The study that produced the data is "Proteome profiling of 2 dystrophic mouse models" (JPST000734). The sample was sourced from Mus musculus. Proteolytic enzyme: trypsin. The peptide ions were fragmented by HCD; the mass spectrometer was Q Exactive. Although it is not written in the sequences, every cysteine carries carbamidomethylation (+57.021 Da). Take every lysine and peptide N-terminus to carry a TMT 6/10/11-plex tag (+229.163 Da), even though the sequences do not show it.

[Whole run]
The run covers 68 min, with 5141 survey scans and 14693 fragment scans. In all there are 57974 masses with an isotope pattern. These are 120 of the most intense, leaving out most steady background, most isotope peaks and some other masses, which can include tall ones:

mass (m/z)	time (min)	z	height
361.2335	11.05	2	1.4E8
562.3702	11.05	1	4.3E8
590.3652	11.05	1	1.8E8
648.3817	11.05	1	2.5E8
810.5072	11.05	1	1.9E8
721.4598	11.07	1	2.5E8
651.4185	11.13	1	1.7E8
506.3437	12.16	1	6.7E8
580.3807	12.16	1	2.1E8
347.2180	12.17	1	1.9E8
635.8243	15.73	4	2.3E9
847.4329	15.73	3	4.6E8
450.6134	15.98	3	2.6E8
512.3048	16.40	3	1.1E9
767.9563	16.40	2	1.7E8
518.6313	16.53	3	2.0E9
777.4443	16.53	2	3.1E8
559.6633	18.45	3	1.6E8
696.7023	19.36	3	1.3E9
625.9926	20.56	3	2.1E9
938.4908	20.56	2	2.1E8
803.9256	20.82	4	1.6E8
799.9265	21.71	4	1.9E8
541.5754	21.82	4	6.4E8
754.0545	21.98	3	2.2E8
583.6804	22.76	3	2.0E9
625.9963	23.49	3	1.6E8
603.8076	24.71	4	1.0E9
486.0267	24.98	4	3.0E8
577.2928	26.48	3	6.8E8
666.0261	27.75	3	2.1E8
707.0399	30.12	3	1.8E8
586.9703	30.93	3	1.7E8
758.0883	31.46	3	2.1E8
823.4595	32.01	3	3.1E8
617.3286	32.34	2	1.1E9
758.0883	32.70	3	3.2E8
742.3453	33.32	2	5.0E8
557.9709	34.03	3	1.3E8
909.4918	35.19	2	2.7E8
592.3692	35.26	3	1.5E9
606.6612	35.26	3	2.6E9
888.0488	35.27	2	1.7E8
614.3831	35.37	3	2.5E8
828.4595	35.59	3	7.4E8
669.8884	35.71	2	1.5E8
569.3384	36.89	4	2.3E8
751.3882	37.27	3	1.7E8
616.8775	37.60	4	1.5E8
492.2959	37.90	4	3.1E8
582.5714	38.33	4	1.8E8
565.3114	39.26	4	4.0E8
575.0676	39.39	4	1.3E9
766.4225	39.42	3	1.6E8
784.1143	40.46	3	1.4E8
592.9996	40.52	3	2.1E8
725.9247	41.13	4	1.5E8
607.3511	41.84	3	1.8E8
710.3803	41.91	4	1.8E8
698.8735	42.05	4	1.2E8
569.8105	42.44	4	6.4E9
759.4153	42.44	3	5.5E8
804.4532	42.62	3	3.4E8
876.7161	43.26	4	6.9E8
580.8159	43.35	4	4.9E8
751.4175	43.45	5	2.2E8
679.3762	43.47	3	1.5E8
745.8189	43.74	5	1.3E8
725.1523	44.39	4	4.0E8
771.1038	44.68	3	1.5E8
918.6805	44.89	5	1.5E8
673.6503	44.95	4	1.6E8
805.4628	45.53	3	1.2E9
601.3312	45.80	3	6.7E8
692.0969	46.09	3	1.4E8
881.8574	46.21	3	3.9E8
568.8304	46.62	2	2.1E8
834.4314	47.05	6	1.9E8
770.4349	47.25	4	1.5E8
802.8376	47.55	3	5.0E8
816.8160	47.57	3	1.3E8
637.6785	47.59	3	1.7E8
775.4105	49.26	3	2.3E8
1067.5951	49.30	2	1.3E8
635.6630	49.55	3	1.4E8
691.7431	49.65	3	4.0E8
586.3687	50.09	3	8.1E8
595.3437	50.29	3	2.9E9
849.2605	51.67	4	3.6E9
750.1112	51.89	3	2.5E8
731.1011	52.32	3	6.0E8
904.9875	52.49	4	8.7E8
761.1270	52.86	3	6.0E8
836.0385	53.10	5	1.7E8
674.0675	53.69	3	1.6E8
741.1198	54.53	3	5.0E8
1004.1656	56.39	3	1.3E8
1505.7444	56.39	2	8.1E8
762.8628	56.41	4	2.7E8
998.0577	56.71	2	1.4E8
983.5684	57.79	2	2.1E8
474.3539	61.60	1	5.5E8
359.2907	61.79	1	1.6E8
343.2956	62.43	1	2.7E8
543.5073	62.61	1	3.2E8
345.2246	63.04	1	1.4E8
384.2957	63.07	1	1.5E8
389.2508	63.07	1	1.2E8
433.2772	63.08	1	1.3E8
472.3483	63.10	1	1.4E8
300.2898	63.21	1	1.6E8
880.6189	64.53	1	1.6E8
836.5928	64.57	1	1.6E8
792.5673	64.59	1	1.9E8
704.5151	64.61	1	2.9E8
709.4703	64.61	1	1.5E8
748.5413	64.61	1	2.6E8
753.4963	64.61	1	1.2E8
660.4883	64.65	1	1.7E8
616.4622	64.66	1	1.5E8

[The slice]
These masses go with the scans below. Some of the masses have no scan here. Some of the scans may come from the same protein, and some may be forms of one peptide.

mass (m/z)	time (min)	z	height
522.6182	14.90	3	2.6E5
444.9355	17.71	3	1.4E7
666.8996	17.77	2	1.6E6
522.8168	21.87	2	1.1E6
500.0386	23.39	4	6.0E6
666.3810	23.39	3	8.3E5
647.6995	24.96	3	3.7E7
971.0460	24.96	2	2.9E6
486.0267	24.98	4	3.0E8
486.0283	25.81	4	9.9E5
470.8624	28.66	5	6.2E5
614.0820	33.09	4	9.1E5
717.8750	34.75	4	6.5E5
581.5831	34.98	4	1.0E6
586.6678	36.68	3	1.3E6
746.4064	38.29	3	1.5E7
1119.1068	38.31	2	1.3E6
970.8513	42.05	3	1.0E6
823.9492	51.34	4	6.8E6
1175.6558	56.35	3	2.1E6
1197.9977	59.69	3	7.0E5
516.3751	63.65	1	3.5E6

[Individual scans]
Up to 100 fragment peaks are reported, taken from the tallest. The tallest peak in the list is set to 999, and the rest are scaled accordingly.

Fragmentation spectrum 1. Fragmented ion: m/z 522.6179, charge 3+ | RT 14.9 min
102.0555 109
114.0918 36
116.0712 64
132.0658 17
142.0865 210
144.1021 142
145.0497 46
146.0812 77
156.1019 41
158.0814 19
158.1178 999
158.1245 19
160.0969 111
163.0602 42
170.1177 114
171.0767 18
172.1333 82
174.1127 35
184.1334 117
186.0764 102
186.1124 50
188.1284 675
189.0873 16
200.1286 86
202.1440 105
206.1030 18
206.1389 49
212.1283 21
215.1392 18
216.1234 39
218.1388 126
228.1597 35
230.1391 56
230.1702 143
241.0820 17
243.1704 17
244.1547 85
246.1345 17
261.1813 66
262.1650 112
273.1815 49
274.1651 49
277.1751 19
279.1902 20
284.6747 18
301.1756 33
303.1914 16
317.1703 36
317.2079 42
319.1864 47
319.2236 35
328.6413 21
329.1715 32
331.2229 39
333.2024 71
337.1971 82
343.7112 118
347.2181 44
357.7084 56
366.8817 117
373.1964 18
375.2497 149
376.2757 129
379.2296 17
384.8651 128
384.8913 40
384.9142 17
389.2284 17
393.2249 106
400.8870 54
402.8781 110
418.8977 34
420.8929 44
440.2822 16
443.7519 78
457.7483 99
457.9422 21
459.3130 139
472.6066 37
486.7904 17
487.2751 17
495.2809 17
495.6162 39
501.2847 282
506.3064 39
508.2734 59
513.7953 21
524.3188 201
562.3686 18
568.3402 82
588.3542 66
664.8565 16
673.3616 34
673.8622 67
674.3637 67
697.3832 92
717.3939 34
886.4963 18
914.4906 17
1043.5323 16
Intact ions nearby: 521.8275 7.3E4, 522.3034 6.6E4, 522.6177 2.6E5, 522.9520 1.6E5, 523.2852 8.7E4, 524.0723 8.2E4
Annotation: 501.2847: p-CH4SO^3+ | 230.1702: tag ion | 459.3130: y2-CH4SO | 376.2757: y1 | 102.0555: imm E | 393.2249: b5^2+ | 457.7483: b6^2+ | 697.3832: b4-NH3 | 568.3402: b3-NH3 | 588.3542: y3-CH4SO | 357.7084: b4^2+ | 717.3939: y4-CH4SO | 886.4963: a6 | 284.6747: b3-NH3^2+ | 914.4906: b6 | 440.2822: b2-NH3 | 1043.5323: b7
Proposed peptide: RAQEAEEM[Oxidation]K (confidence 0.90)

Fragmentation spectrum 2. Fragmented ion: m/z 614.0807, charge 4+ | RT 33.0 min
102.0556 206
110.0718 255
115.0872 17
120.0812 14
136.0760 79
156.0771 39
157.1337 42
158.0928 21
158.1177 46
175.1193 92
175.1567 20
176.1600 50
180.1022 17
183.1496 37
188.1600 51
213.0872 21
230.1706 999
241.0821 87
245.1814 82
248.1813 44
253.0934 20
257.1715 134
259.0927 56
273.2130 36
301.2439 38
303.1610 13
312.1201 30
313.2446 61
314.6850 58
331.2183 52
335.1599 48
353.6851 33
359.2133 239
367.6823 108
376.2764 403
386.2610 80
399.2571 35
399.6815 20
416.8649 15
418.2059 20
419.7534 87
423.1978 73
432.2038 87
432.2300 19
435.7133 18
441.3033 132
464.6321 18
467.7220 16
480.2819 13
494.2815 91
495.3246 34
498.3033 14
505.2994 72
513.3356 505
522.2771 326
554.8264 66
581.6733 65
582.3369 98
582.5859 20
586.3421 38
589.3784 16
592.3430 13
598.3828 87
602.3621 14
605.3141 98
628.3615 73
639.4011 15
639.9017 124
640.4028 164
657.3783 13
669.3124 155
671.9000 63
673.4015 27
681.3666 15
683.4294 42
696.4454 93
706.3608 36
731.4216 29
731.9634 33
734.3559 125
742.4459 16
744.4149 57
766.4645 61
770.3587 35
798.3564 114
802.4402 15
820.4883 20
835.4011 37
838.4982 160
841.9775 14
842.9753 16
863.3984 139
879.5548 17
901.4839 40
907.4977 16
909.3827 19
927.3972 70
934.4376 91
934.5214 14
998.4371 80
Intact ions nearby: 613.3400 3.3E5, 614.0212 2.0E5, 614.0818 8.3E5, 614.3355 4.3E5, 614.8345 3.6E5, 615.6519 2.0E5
Annotation: 230.1706: tag ion | 513.3356: y2 | 376.2764: y1 | 522.2771: b2 | 110.0718: imm H | 359.2133: b1 | 102.0556: imm E | 640.4028: y7-CH4SO^2+ M+1 | 838.4982: y5 | 669.3124: b3 | 863.3984: b5-CH4SO | 257.1715: y2^2+ | 734.3559: b4-CH4SO | 639.9017: y7-CH4SO^2+ | 798.3564: b4 | 605.3141: b3-CH4SO | 494.2815: a2 | 934.4376: b6-CH4SO | 598.3828: y6^2+ | 241.0821: int. EE-H2O | 419.7534: y5^2+ | 998.4371: b6 | 136.0760: imm Y | 628.3615: y3 | 505.2994: int. M[Oxidation]K | 927.3972: b5 | 671.9000: y7^2+ | 314.6850: y3^2+ | 259.0927: int. EE | 331.2183: a1 | 683.4294: int. KPLD | 770.3587: a4 | 399.2571: y6^3+ | 495.3246: y2-H2O | 820.4883: y5-H2O | 253.0934: int. DH | 909.3827: b5-H2O | 589.3784: y6-H2O^2+
Proposed peptide: EYM[Oxidation]EEAIM[Oxidation]KPLDHK (confidence 0.99)

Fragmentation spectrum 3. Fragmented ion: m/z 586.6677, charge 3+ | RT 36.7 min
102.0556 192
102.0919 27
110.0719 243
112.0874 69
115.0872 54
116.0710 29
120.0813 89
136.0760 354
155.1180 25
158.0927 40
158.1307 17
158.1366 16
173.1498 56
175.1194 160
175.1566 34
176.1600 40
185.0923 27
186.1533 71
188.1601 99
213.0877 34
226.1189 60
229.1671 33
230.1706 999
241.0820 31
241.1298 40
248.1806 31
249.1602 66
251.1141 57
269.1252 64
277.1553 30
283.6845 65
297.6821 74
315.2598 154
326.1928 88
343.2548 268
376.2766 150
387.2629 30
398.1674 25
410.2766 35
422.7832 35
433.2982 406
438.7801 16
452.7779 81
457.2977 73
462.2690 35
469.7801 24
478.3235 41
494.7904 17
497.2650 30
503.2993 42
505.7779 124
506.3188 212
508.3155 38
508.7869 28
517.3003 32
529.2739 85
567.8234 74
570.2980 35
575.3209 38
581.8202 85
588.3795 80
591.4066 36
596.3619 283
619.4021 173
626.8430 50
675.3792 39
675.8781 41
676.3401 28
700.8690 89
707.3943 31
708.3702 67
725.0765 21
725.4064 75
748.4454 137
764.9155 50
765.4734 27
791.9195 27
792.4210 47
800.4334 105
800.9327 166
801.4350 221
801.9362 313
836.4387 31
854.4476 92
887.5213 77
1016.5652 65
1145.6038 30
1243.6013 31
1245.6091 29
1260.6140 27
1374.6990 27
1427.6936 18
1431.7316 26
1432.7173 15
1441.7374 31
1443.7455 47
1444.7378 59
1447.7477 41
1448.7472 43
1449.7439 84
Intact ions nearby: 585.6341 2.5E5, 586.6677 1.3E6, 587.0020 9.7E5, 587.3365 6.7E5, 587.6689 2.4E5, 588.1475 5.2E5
Annotation: 230.1706: tag ion | 433.2982: y2 | 136.0760: imm Y | 596.3619: y3 | 343.2548: b1 | 506.3188: b2 | 102.0556: imm E | 619.4021: b3 | 315.2598: a1 | 376.2766: y1 | 748.4454: b4 | 505.7779: y6^2+ | 854.4476: y5 | 581.8202: b7^2+ | 452.7779: b5^2+ | 887.5213: b5-NH3 | 725.4064: y4 | 112.0874: imm R-NH3 | 708.3702: y9^2+ | 1016.5652: b6-NH3 | 626.8430: y8^2+ | 478.3235: a2 | 591.4066: a3 | 570.2980: y7^2+ | 517.3003: b6^2+ | 836.4387: y5-H2O | 707.3943: y4-H2O | 1145.6038: b7-NH3 | 497.2650: y6-NH3^2+ | 508.7869: b6-NH3^2+
Proposed peptide: LYLEREEYGK (confidence 0.99)

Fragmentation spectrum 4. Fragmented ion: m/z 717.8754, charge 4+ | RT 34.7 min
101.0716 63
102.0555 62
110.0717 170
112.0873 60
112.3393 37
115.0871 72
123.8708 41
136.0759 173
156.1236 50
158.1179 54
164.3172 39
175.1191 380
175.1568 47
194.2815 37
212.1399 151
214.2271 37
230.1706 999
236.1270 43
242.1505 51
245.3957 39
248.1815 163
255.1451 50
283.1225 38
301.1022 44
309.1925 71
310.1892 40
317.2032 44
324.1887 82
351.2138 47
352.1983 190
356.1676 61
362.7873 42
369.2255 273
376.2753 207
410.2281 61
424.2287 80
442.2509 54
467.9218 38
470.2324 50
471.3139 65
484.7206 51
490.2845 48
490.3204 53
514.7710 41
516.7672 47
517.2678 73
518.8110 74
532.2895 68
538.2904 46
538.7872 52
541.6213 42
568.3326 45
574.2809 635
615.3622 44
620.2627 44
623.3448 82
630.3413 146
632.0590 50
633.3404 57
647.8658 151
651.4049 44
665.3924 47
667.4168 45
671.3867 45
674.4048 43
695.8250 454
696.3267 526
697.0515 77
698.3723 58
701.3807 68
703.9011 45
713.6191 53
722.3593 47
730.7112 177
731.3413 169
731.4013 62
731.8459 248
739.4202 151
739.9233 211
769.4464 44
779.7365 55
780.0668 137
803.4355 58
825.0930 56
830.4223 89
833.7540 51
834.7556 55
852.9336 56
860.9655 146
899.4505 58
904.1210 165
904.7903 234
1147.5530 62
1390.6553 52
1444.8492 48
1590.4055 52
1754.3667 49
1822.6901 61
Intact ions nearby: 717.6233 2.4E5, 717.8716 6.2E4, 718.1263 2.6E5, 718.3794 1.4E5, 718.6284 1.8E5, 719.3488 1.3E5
Annotation: 230.1706: tag ion | 574.2809: b9^2+ | 696.3267: b11^2+ M+1 | 695.8250: b11^2+ | 175.1191: y1 | 369.2255: y3 | 731.8459: b12^2+ M+1 | 739.9233: y10^2+ M+1 | 352.1983: y3-NH3 | 136.0759: imm Y | 731.3413: b12^2+ | 739.4202: y10^2+ | 630.3413: b4-NH3 | 860.9655: y12^2+ | 830.4223: b6-NH3 | 324.1887: b4^2+ | 424.2287: b6^2+ | 518.8110: y6^2+ | 517.2678: b8^2+ M+1 | 532.2895: y4 | 701.3807: b5-NH3 | 101.0716: imm Q | 1147.5530: b9 | 102.0555: imm E | 112.0873: imm R-NH3 | 1390.6553: b11 | 833.7540: b18^3+ | 255.1451: y2-NH3 | 516.7672: b8^2+ | 351.2138: y3-H2O | 703.9011: y9^2+ | 317.2032: b1
Proposed peptide: SSSRAEANDQDAIQEKFYPPR via the M+1 peak (confidence 0.99)

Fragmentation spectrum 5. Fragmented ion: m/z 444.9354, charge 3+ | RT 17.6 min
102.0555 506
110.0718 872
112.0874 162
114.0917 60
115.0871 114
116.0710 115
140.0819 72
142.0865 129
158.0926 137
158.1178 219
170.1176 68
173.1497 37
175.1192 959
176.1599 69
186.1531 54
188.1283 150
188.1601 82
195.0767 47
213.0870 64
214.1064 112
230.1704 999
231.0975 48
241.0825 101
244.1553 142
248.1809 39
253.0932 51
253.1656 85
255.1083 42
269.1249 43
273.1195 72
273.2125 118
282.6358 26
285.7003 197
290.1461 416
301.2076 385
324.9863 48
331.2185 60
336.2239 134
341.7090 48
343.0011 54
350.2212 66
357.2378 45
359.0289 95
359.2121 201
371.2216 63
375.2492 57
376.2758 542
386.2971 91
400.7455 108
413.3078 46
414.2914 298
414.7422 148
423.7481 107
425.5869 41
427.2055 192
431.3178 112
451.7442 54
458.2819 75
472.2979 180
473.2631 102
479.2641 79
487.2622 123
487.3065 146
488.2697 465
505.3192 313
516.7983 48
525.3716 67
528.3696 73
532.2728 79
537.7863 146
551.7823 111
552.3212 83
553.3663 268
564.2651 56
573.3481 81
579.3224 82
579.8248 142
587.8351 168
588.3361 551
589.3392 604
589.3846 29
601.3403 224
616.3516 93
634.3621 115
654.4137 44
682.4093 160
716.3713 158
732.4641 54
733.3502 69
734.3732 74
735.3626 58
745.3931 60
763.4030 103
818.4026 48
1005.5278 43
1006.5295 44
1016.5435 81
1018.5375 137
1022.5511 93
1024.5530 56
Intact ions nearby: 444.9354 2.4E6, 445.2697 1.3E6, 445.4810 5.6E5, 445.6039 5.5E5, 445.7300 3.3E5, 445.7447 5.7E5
Annotation: 230.1704: tag ion | 376.2758: y1 | 102.0555: imm E | 301.2076: b1 | 505.3192: y2 | 414.2914: b2 | 553.3663: b3-NH3 | 285.7003: b3^2+ | 112.0874: imm R-NH3 | 682.4093: b4-NH3 | 414.7422: b5^2+ | 487.3065: y2-H2O | 244.1553: y2-H2O^2+ | 273.2125: a1 | 634.3621: y3 | 763.4030: y4 | 616.3516: y3-H2O | 386.2971: a2 | 253.1656: y2^2+ | 479.2641: b6^2+ | 350.2212: b4^2+ | 745.3931: y4-H2O | 451.7442: y5-NH3^2+ | 341.7090: b4-NH3^2+ | 516.7983: y6^2+
Proposed peptide: ALREEEK (confidence 0.98)

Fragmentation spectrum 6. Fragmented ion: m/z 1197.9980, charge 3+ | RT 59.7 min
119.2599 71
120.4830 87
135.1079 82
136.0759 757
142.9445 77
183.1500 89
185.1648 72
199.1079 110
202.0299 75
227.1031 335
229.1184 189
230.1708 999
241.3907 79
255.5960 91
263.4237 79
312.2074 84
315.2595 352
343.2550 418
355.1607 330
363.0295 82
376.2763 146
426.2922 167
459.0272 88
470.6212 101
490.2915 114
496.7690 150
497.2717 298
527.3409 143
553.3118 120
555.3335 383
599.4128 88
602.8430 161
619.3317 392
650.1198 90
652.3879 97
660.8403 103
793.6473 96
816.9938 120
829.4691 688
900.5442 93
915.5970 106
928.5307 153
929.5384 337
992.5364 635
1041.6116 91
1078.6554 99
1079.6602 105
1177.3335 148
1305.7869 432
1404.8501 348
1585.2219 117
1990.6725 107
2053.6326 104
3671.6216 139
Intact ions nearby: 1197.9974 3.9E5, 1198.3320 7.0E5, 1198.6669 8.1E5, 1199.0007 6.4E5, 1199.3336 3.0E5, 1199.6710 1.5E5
Annotation: 230.1708: tag ion | 136.0759: imm Y | 829.4691: b5 | 992.5364: b6 | 1305.7869: y10 | 343.2550: b1 | 619.3317: b3 | 555.3335: b3-CH4SO | 315.2595: a1 | 1404.8501: y11 | 929.5384: y15^2+ | 227.1031: int. EP | 355.1607: int. PEQ | 229.1184: int. VE | 426.2922: b2-CH4SO | 928.5307: b6-CH4SO | 376.2763: y1 | 490.2915: b2 | 199.1079: int. EP-CO | 915.5970: y6 | 1079.6602: y7 M+1 | 1078.6554: y7 | 652.3879: b4-CH4SO
Proposed peptide: LM[Oxidation]EPIYLVEIQCPEQVVGGIYGVLNRK (confidence 0.90)

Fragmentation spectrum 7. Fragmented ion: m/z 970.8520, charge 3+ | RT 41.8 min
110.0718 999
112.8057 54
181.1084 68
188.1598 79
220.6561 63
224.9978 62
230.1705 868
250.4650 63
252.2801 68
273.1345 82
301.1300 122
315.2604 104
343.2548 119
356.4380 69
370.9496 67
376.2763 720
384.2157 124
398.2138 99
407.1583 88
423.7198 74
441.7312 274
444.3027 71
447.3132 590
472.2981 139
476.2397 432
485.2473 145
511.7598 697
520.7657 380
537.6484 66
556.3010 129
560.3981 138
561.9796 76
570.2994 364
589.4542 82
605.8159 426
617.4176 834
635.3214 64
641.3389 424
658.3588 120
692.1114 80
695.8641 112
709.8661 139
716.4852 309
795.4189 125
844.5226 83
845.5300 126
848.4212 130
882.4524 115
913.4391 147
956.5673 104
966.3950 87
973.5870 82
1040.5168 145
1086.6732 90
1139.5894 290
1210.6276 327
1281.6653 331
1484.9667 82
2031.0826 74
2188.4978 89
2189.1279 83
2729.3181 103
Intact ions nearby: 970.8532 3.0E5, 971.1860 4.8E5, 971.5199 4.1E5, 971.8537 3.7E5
Annotation: 110.0718: imm H | 230.1705: tag ion | 617.4176: y4 | 376.2763: y1 | 511.7598: b8-H2O^2+ | 447.3132: y2 | 476.2397: b7-H2O^2+ | 605.8159: b10^2+ | 641.3389: b11^2+ | 520.7657: b8^2+ | 570.2994: b9^2+ | 1281.6653: b11 | 1210.6276: b10 | 716.4852: y5 | 1139.5894: b9 | 441.7312: b6^2+ | 1040.5168: b8 | 485.2473: b7^2+ | 709.8661: b12^2+ | 472.2981: b2 | 560.3981: y3 | 848.4212: b14^2+ | 845.5300: y6 | 795.4189: b5 | 301.1300: int. HY | 658.3588: b4 | 343.2548: b1 | 882.4524: b6 | 315.2604: a1 | 956.5673: y7-NH3 | 398.2138: b5^2+ | 1086.6732: y8 | 407.1583: int. YNE | 973.5870: y7 | 273.1345: int. HY-CO | 444.3027: a2
Proposed peptide: LEEGHSSAVAAHYNELQEVGLAK (confidence 0.99)

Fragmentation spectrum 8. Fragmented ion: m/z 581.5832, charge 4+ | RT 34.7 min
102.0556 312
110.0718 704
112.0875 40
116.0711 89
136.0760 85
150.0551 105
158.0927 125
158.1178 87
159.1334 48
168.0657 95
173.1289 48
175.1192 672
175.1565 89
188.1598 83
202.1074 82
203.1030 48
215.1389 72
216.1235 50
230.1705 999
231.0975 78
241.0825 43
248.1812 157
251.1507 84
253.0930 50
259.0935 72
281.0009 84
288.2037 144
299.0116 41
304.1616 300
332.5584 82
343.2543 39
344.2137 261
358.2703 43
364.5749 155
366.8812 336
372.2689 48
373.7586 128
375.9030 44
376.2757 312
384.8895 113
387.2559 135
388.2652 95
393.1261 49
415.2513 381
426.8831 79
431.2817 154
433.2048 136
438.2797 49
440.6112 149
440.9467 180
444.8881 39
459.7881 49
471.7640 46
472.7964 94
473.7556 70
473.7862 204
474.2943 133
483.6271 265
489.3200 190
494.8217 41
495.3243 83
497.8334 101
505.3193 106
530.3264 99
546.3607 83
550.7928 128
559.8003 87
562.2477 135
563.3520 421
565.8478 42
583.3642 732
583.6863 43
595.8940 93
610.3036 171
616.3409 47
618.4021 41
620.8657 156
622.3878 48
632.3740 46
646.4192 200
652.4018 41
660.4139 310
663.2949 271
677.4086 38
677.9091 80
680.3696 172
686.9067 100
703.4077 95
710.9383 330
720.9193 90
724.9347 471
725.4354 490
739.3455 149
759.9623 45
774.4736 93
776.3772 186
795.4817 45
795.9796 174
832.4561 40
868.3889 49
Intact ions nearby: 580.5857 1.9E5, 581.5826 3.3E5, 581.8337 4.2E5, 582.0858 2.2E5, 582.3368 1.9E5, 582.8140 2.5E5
Annotation: 230.1705: tag ion | 175.1192: y1 | 725.4354: b9^2+ M+1 | 724.9347: b9^2+ | 102.0556: imm E | 660.4139: b8^2+ | 304.1616: y2 | 663.2949: y5 | 483.6271: b9^3+ | 489.3200: b5-NH3^2+ | 776.3772: y6 | 440.9467: b8^3+ M+1 | 364.5749: b6^3+ | 440.6112: b8^3+ | 433.2048: y3 | 562.2477: y4 | 158.0927: y1-NH3 | 497.8334: b5^2+ | 774.4736: b10^2+ | 595.8940: b7^2+ | 546.3607: b6^2+ | 372.2689: b2^2+ | 112.0875: imm R-NH3
Proposed peptide: RKPPGPVEEVLTEEER (confidence 0.99)

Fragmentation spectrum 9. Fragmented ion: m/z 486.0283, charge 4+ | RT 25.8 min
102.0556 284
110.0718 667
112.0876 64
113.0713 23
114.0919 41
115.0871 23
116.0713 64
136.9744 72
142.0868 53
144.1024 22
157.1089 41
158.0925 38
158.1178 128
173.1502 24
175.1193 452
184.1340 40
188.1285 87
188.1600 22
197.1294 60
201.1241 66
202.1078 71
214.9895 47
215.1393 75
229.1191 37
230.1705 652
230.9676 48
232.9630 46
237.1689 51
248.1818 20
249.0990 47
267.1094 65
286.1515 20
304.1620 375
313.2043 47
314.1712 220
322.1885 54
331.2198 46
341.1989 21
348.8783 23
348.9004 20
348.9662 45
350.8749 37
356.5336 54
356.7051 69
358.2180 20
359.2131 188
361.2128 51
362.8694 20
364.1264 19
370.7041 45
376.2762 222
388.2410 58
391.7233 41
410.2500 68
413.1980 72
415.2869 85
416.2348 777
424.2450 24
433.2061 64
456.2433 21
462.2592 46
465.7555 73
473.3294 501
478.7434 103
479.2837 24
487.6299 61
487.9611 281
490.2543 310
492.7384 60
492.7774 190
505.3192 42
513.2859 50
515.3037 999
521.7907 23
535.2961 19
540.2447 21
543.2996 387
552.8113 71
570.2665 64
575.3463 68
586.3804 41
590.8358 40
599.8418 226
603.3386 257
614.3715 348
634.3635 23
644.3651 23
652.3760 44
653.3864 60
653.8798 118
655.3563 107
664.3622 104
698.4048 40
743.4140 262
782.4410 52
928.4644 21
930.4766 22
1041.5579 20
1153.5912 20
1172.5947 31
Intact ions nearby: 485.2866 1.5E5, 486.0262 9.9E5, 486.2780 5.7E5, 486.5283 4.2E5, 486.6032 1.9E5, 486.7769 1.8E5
Annotation: 515.3037: b3 | 416.2348: b2 | 110.0718: imm H | 230.1705: tag ion | 175.1193: y1 | 543.2996: y7^2+ | 304.1620: y2 | 614.3715: b4 | 102.0556: imm E | 743.4140: b5 | 599.8418: y8^2+ | 492.7774: y6^2+ | 359.2131: b1 | 655.3563: y9-H2O^2+ | 664.3622: y9^2+ | 415.2869: int. GK | 215.1393: int. IT | 201.1241: int. VE-CO | 267.1094: int. HE | 112.0876: imm R-NH3 | 570.2665: y4 | 433.2061: y3 | 197.1294: int. IT-H2O | 388.2410: a2 | 249.0990: int. HE-H2O | 331.2198: a1 | 157.1089: y1-H2O | 586.3804: a4 | 590.8358: y8-H2O^2+ | 158.0925: y1-NH3 | 229.1191: int. VE | 286.1515: y2-H2O
Proposed peptide: EGVVEITGKHEER (confidence 0.99)

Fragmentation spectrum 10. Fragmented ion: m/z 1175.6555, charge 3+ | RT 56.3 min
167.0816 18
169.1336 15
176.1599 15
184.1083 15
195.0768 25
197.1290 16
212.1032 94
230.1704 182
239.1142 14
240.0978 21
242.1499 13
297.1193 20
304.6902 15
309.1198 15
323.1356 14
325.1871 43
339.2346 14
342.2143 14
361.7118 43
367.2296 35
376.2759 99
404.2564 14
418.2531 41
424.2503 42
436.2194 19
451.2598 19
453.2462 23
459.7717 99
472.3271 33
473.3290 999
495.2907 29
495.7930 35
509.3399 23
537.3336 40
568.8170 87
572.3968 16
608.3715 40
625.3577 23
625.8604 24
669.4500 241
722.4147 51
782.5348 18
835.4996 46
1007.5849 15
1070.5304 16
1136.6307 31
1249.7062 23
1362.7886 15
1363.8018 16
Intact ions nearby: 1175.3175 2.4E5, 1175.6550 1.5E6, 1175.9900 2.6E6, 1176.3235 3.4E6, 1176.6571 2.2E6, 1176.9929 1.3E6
Annotation: 473.3290: y2 | 669.4500: y4 | 230.1704: tag ion | 376.2759: y1 | 459.7717: b7-H2O^2+ | 212.1032: int. NP | 568.8170: b9^2+ | 722.4147: b5 | 835.4996: b6 | 361.7118: b5^2+ | 325.1871: int. PNL | 424.2503: b2 | 418.2531: b6^2+ | 608.3715: b4 | 537.3336: b3 | 495.7930: b8-H2O^2+ M+1 | 367.2296: b1 | 1136.6307: b9 | 495.2907: b8-H2O^2+ | 625.8604: b10^2+ M+1 | 1249.7062: b10 | 625.3577: b10^2+ | 453.2462: int. PNLQ | 509.3399: a3 | 782.5348: y5 | 197.1290: int. PV | 1363.8018: b11 M+1 | 572.3968: y3 | 1362.7886: b11 | 184.1083: int. NP-CO | 169.1336: int. PV-CO | 304.6902: b4^2+ | 1007.5849: b8 | 339.2346: a1 | 242.1499: int. LQ
Proposed peptide: HGLANLTAELLQQGANPNLQTEEALPVPK (confidence 0.99)

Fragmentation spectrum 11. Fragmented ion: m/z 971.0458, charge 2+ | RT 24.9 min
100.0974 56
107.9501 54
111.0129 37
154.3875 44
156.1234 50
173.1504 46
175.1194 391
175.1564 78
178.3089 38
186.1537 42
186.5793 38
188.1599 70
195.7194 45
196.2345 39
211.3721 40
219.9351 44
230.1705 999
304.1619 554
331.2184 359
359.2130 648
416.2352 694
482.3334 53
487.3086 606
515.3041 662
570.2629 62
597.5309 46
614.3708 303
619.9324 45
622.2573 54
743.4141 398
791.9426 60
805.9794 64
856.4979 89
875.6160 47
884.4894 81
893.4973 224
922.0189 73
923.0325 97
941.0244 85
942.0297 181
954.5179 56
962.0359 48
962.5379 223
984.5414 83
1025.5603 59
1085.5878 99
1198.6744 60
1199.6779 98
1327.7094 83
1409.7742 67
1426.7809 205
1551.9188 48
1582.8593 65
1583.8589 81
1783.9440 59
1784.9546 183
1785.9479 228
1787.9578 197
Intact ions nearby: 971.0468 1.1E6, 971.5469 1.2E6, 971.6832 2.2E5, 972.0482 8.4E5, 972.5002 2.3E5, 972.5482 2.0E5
Same neutral mass as scan 9, at another charge. The peaks in common include scan 9's b1, b2, b3, b4, b5, y1, y2 and y4.
Annotation: 230.1705: tag ion | 416.2352: b2 | 515.3041: b3 | 359.2130: b1 | 487.3086: a3 | 304.1619: y2 | 743.4141: b5 | 175.1194: y1 | 331.2184: a1 | 614.3708: b4 | 962.5379: p-NH3^2+ | 1426.7809: y10 | 1085.5878: y7 | 856.4979: b6 | 1327.7094: y9 | 984.5414: y6 | 570.2629: y4 | 1198.6744: y8 | 791.9426: y12^2+ | 962.0359: p-H2O^2+
Proposed peptide: EGVVEITGKHEER (confidence 0.99)

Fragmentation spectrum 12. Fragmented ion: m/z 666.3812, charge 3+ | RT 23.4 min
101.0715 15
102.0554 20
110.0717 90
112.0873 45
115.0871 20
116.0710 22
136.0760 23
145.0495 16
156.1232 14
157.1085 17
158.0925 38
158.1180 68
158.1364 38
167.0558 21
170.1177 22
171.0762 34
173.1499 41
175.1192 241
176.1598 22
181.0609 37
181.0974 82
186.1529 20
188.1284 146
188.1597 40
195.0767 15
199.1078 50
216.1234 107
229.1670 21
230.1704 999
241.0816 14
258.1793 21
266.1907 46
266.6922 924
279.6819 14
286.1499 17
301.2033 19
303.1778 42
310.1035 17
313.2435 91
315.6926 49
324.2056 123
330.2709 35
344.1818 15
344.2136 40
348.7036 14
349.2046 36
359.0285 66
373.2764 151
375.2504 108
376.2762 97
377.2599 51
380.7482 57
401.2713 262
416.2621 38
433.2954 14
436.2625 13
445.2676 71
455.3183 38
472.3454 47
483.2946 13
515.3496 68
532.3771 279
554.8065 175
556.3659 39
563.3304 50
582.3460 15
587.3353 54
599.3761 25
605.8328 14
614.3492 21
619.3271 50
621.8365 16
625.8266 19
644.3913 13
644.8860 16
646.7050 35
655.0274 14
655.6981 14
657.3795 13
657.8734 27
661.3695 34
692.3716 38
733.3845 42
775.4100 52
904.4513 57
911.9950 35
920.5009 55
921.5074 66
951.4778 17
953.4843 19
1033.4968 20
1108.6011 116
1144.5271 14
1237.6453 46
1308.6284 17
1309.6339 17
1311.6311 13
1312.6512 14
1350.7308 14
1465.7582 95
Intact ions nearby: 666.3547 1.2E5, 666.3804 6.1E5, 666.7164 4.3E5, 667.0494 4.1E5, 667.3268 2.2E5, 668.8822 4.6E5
Annotation: 230.1704: tag ion | 266.6922: y2^2+ | 532.3771: y2 | 175.1192: y1 | 554.8065: b5^2+ | 324.2056: y3^2+ | 1108.6011: b5 | 1465.7582: b8 | 445.2676: y5^2+ | 515.3496: y2-NH3 | 380.7482: y4^2+ | 619.3271: b6^2+ | 315.6926: y3-NH3^2+ | 1237.6453: b6 | 112.0873: imm R-NH3 | 733.3845: b8^2+ | 344.2136: b1 | 158.0925: y1-NH3 | 136.0760: imm Y | 258.1793: y2-NH3^2+ | 102.0554: imm E | 157.1085: y1-H2O | 1350.7308: b7 | 436.2625: y5-H2O^2+
Proposed peptide: NKYEDEIN[Deamidated]KR (confidence 0.98)

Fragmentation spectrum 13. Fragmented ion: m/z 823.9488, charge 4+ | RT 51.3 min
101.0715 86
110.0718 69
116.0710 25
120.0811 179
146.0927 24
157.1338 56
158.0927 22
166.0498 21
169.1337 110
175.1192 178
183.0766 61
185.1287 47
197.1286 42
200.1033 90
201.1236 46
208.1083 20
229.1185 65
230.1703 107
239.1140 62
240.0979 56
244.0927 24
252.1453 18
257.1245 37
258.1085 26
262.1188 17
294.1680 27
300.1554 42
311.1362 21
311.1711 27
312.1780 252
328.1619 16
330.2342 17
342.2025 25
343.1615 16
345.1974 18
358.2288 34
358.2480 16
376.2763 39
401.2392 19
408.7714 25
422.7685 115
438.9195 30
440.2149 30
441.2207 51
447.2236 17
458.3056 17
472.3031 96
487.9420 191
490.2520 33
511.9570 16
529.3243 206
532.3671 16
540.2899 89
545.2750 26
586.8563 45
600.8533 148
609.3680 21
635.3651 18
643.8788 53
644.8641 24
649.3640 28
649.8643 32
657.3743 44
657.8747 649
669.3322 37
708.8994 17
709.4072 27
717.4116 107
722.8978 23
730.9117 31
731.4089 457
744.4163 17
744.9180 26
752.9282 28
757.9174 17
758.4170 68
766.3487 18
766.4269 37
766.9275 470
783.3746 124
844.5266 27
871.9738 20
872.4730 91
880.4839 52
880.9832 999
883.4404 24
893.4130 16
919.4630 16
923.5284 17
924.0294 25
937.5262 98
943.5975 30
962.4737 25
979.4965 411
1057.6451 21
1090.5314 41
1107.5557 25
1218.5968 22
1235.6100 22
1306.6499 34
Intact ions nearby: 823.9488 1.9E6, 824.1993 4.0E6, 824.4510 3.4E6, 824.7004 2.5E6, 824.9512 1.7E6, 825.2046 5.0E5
Annotation: 880.9832: b11^2+ | 657.8747: b7^2+ | 766.9275: b9^2+ | 731.4089: b8^2+ | 979.4965: y8 | 312.1780: y2 | 529.3243: b5^2+ | 120.0811: imm F | 175.1192: y1 | 600.8533: b6^2+ | 783.3746: y6 | 422.7685: b3^2+ | 169.1337: int. PV-CO | 230.1703: tag ion | 937.5262: b12^2+ | 472.3031: b4^2+ | 872.4730: b11-NH3^2+ | 200.1033: int. AQ | 540.2899: y4 | 101.0715: imm Q | 110.0718: imm H | 758.4170: b9-NH3^2+ | 229.1185: int. EV | 157.1338: int. AI-CO | 240.0979: int. NE[Methyl]-H2O | 441.2207: y3 | 185.1287: int. AI | 201.1236: int. EV-CO | 300.1554: int. AID | 197.1286: int. PV | 1090.5314: y9-NH3 | 257.1245: int. QQ | 669.3322: y5 | 358.2288: b1 | 1306.6499: y11 | 490.2520: y8^2+ | 649.8643: b7-NH3^2+ M+1 | 440.2149: int. PVNE | 943.5975: b4 | 649.3640: b7-NH3^2+ | 844.5266: b3 | 294.1680: y2-H2O | 311.1711: int. PVN | 545.2750: y9-H2O^2+ | 258.1085: int. NE[Methyl] | 962.4737: y8-NH3 | 342.2025: int. IDL | 1107.5557: y9 | 244.0927: int. NE | 722.8978: b8-NH3^2+ | 158.0927: y1-NH3 | 1235.6100: y10 | 1218.5968: y10-NH3 | 1057.6451: b5 | 871.9738: b11-H2O^2+ | 766.3487: y6-NH3 | 262.1188: int. NF | 447.2236: int. FAID | 757.9174: b9-H2O^2+ | 330.2342: a1 | 358.2480: b2^2+ | 328.1619: int. AQQ | 343.1615: int. EVN
Proposed peptide: QKEVNE[Methyl]NFAIDLIAQQPVNEVEHR (confidence 0.90)

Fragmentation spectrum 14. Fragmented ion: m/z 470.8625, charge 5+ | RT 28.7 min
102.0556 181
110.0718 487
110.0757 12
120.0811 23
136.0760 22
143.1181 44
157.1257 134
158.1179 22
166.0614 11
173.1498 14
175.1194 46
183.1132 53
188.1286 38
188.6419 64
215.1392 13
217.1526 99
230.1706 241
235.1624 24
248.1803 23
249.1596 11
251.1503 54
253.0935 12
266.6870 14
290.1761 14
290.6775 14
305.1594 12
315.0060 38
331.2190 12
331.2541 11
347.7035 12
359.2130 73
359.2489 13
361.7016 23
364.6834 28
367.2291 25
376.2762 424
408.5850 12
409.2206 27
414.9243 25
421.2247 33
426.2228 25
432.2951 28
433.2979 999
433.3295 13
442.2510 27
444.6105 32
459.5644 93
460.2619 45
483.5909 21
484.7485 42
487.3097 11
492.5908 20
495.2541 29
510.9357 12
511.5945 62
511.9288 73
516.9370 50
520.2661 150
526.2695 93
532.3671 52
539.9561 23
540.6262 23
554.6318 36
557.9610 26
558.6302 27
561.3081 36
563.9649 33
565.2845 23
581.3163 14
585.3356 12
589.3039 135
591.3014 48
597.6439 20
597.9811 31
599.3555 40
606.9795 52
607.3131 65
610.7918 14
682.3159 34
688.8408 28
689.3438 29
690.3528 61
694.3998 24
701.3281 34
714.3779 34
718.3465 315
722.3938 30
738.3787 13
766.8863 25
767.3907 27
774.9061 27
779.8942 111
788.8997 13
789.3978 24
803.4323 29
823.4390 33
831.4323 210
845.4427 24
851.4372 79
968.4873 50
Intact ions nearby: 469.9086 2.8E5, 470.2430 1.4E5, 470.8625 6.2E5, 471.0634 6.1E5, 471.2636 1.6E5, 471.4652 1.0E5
Annotation: 433.2979: y2 | 110.0718: imm H | 376.2762: y1 | 718.3465: b4 | 230.1706: tag ion | 831.4323: b5 | 102.0556: imm E | 589.3039: b3 | 779.8942: b11-H2O^2+ | 217.1526: y2^2+ | 459.5644: b9^3+ | 526.2695: b11^3+ | 359.2130: b1 | 607.3131: b13^3+ M+1 | 188.6419: y1^2+ | 690.3528: a4 | 251.1503: int. LH | 532.3671: y3 | 606.9795: b13^3+ | 968.4873: b6 | 460.2619: b2 | 484.7485: b6^2+ | 561.3081: a3 | 563.9649: b12^3+ | 689.3438: b9^2+ M+1 | 803.4323: a5 | 688.8408: b9^2+ | 442.2510: b2-H2O | 789.3978: b11^2+ M+1 | 845.4427: b12^2+ | 492.5908: b10^3+ | 610.7918: b8^2+ | 266.6870: y3^2+ | 788.8997: b11^2+ | 359.2489: y1-NH3 | 215.1392: int. TL | 738.3787: b10^2+ | 331.2190: a1 | 253.0935: int. HD
Proposed peptide: ETEELHHDRVTLEVGK (confidence 0.99)

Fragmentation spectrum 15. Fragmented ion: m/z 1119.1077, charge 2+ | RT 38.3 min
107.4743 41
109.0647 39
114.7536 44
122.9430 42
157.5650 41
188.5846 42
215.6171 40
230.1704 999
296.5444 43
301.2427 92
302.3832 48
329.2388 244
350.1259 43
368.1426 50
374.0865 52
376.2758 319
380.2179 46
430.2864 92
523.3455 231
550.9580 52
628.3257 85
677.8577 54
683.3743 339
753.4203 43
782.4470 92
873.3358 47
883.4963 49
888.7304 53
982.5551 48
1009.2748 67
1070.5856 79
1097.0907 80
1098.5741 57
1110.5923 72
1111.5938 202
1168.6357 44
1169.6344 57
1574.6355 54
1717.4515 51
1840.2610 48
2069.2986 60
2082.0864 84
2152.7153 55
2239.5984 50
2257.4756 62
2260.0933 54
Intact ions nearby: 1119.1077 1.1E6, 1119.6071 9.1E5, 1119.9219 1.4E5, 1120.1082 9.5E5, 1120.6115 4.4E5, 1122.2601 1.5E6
Annotation: 230.1704: tag ion | 683.3743: y3 | 376.2758: y1 | 329.2388: b1 | 523.3455: y2 | 1111.5938: y7 | 430.2864: b2 | 782.4470: y4 | 301.2427: a1 | 628.3257: b9^2+ | 1110.5923: p-NH3^2+ | 1169.6344: y8 M+1 | 677.8577: b10^2+ | 883.4963: y5 | 982.5551: y6 | 1168.6357: y8
Proposed peptide: VTPQREEGEVTVCFK (confidence 0.99)

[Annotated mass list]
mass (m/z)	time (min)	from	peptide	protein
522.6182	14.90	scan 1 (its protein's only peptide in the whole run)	RAQEAEEM[Oxidation]K	Tor1aip1 (rests on one peptide)
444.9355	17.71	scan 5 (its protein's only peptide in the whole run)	ALREEEK	Ccdc134 (rests on one peptide)
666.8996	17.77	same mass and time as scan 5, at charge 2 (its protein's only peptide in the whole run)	ALREEEK	Ccdc134 (rests on one peptide)
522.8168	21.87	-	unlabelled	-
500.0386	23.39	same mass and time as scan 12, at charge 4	NKYEDEIN[Deamidated]KR	KRT1 of Homo sapiens (or a close relative), a contaminant
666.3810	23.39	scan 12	NKYEDEIN[Deamidated]KR	KRT1 of Homo sapiens (or a close relative), a contaminant
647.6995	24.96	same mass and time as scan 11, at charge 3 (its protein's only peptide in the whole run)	EGVVEITGKHEER	Hspb1 (rests on one peptide)
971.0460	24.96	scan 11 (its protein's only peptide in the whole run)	EGVVEITGKHEER	Hspb1 (rests on one peptide)
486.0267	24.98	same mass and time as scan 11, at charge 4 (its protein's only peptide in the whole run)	EGVVEITGKHEER	Hspb1 (rests on one peptide)
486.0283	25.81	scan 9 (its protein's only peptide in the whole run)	EGVVEITGKHEER	Hspb1 (rests on one peptide)
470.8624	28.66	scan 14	ETEELHHDRVTLEVGK	Edf1
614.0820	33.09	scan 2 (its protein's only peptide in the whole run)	EYM[Oxidation]EEAIM[Oxidation]KPLDHK	Pts (rests on one peptide)
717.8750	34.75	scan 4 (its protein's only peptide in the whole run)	SSSRAEANDQDAIQEKFYPPR via the M+1 peak	Myot (rests on one peptide)
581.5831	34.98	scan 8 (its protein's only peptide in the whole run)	RKPPGPVEEVLTEEER	Tango6 (rests on one peptide)
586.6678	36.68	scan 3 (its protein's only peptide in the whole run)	LYLEREEYGK	Cops2 (rests on one peptide)
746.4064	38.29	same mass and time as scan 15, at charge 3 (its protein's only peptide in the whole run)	VTPQREEGEVTVCFK	Dctn4 (rests on one peptide)
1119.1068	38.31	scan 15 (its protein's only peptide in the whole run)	VTPQREEGEVTVCFK	Dctn4 (rests on one peptide)
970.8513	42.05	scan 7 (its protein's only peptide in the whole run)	LEEGHSSAVAAHYNELQEVGLAK	Rnmt (rests on one peptide)
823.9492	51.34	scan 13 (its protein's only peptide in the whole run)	QKEVNE[Methyl]NFAIDLIAQQPVNEVEHR	Ndufs6 (rests on one peptide)
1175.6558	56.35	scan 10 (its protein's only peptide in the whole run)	HGLANLTAELLQQGANPNLQTEEALPVPK	Ankfy1 (rests on one peptide)
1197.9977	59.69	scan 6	LM[Oxidation]EPIYLVEIQCPEQVVGGIYGVLNRK	Eef2
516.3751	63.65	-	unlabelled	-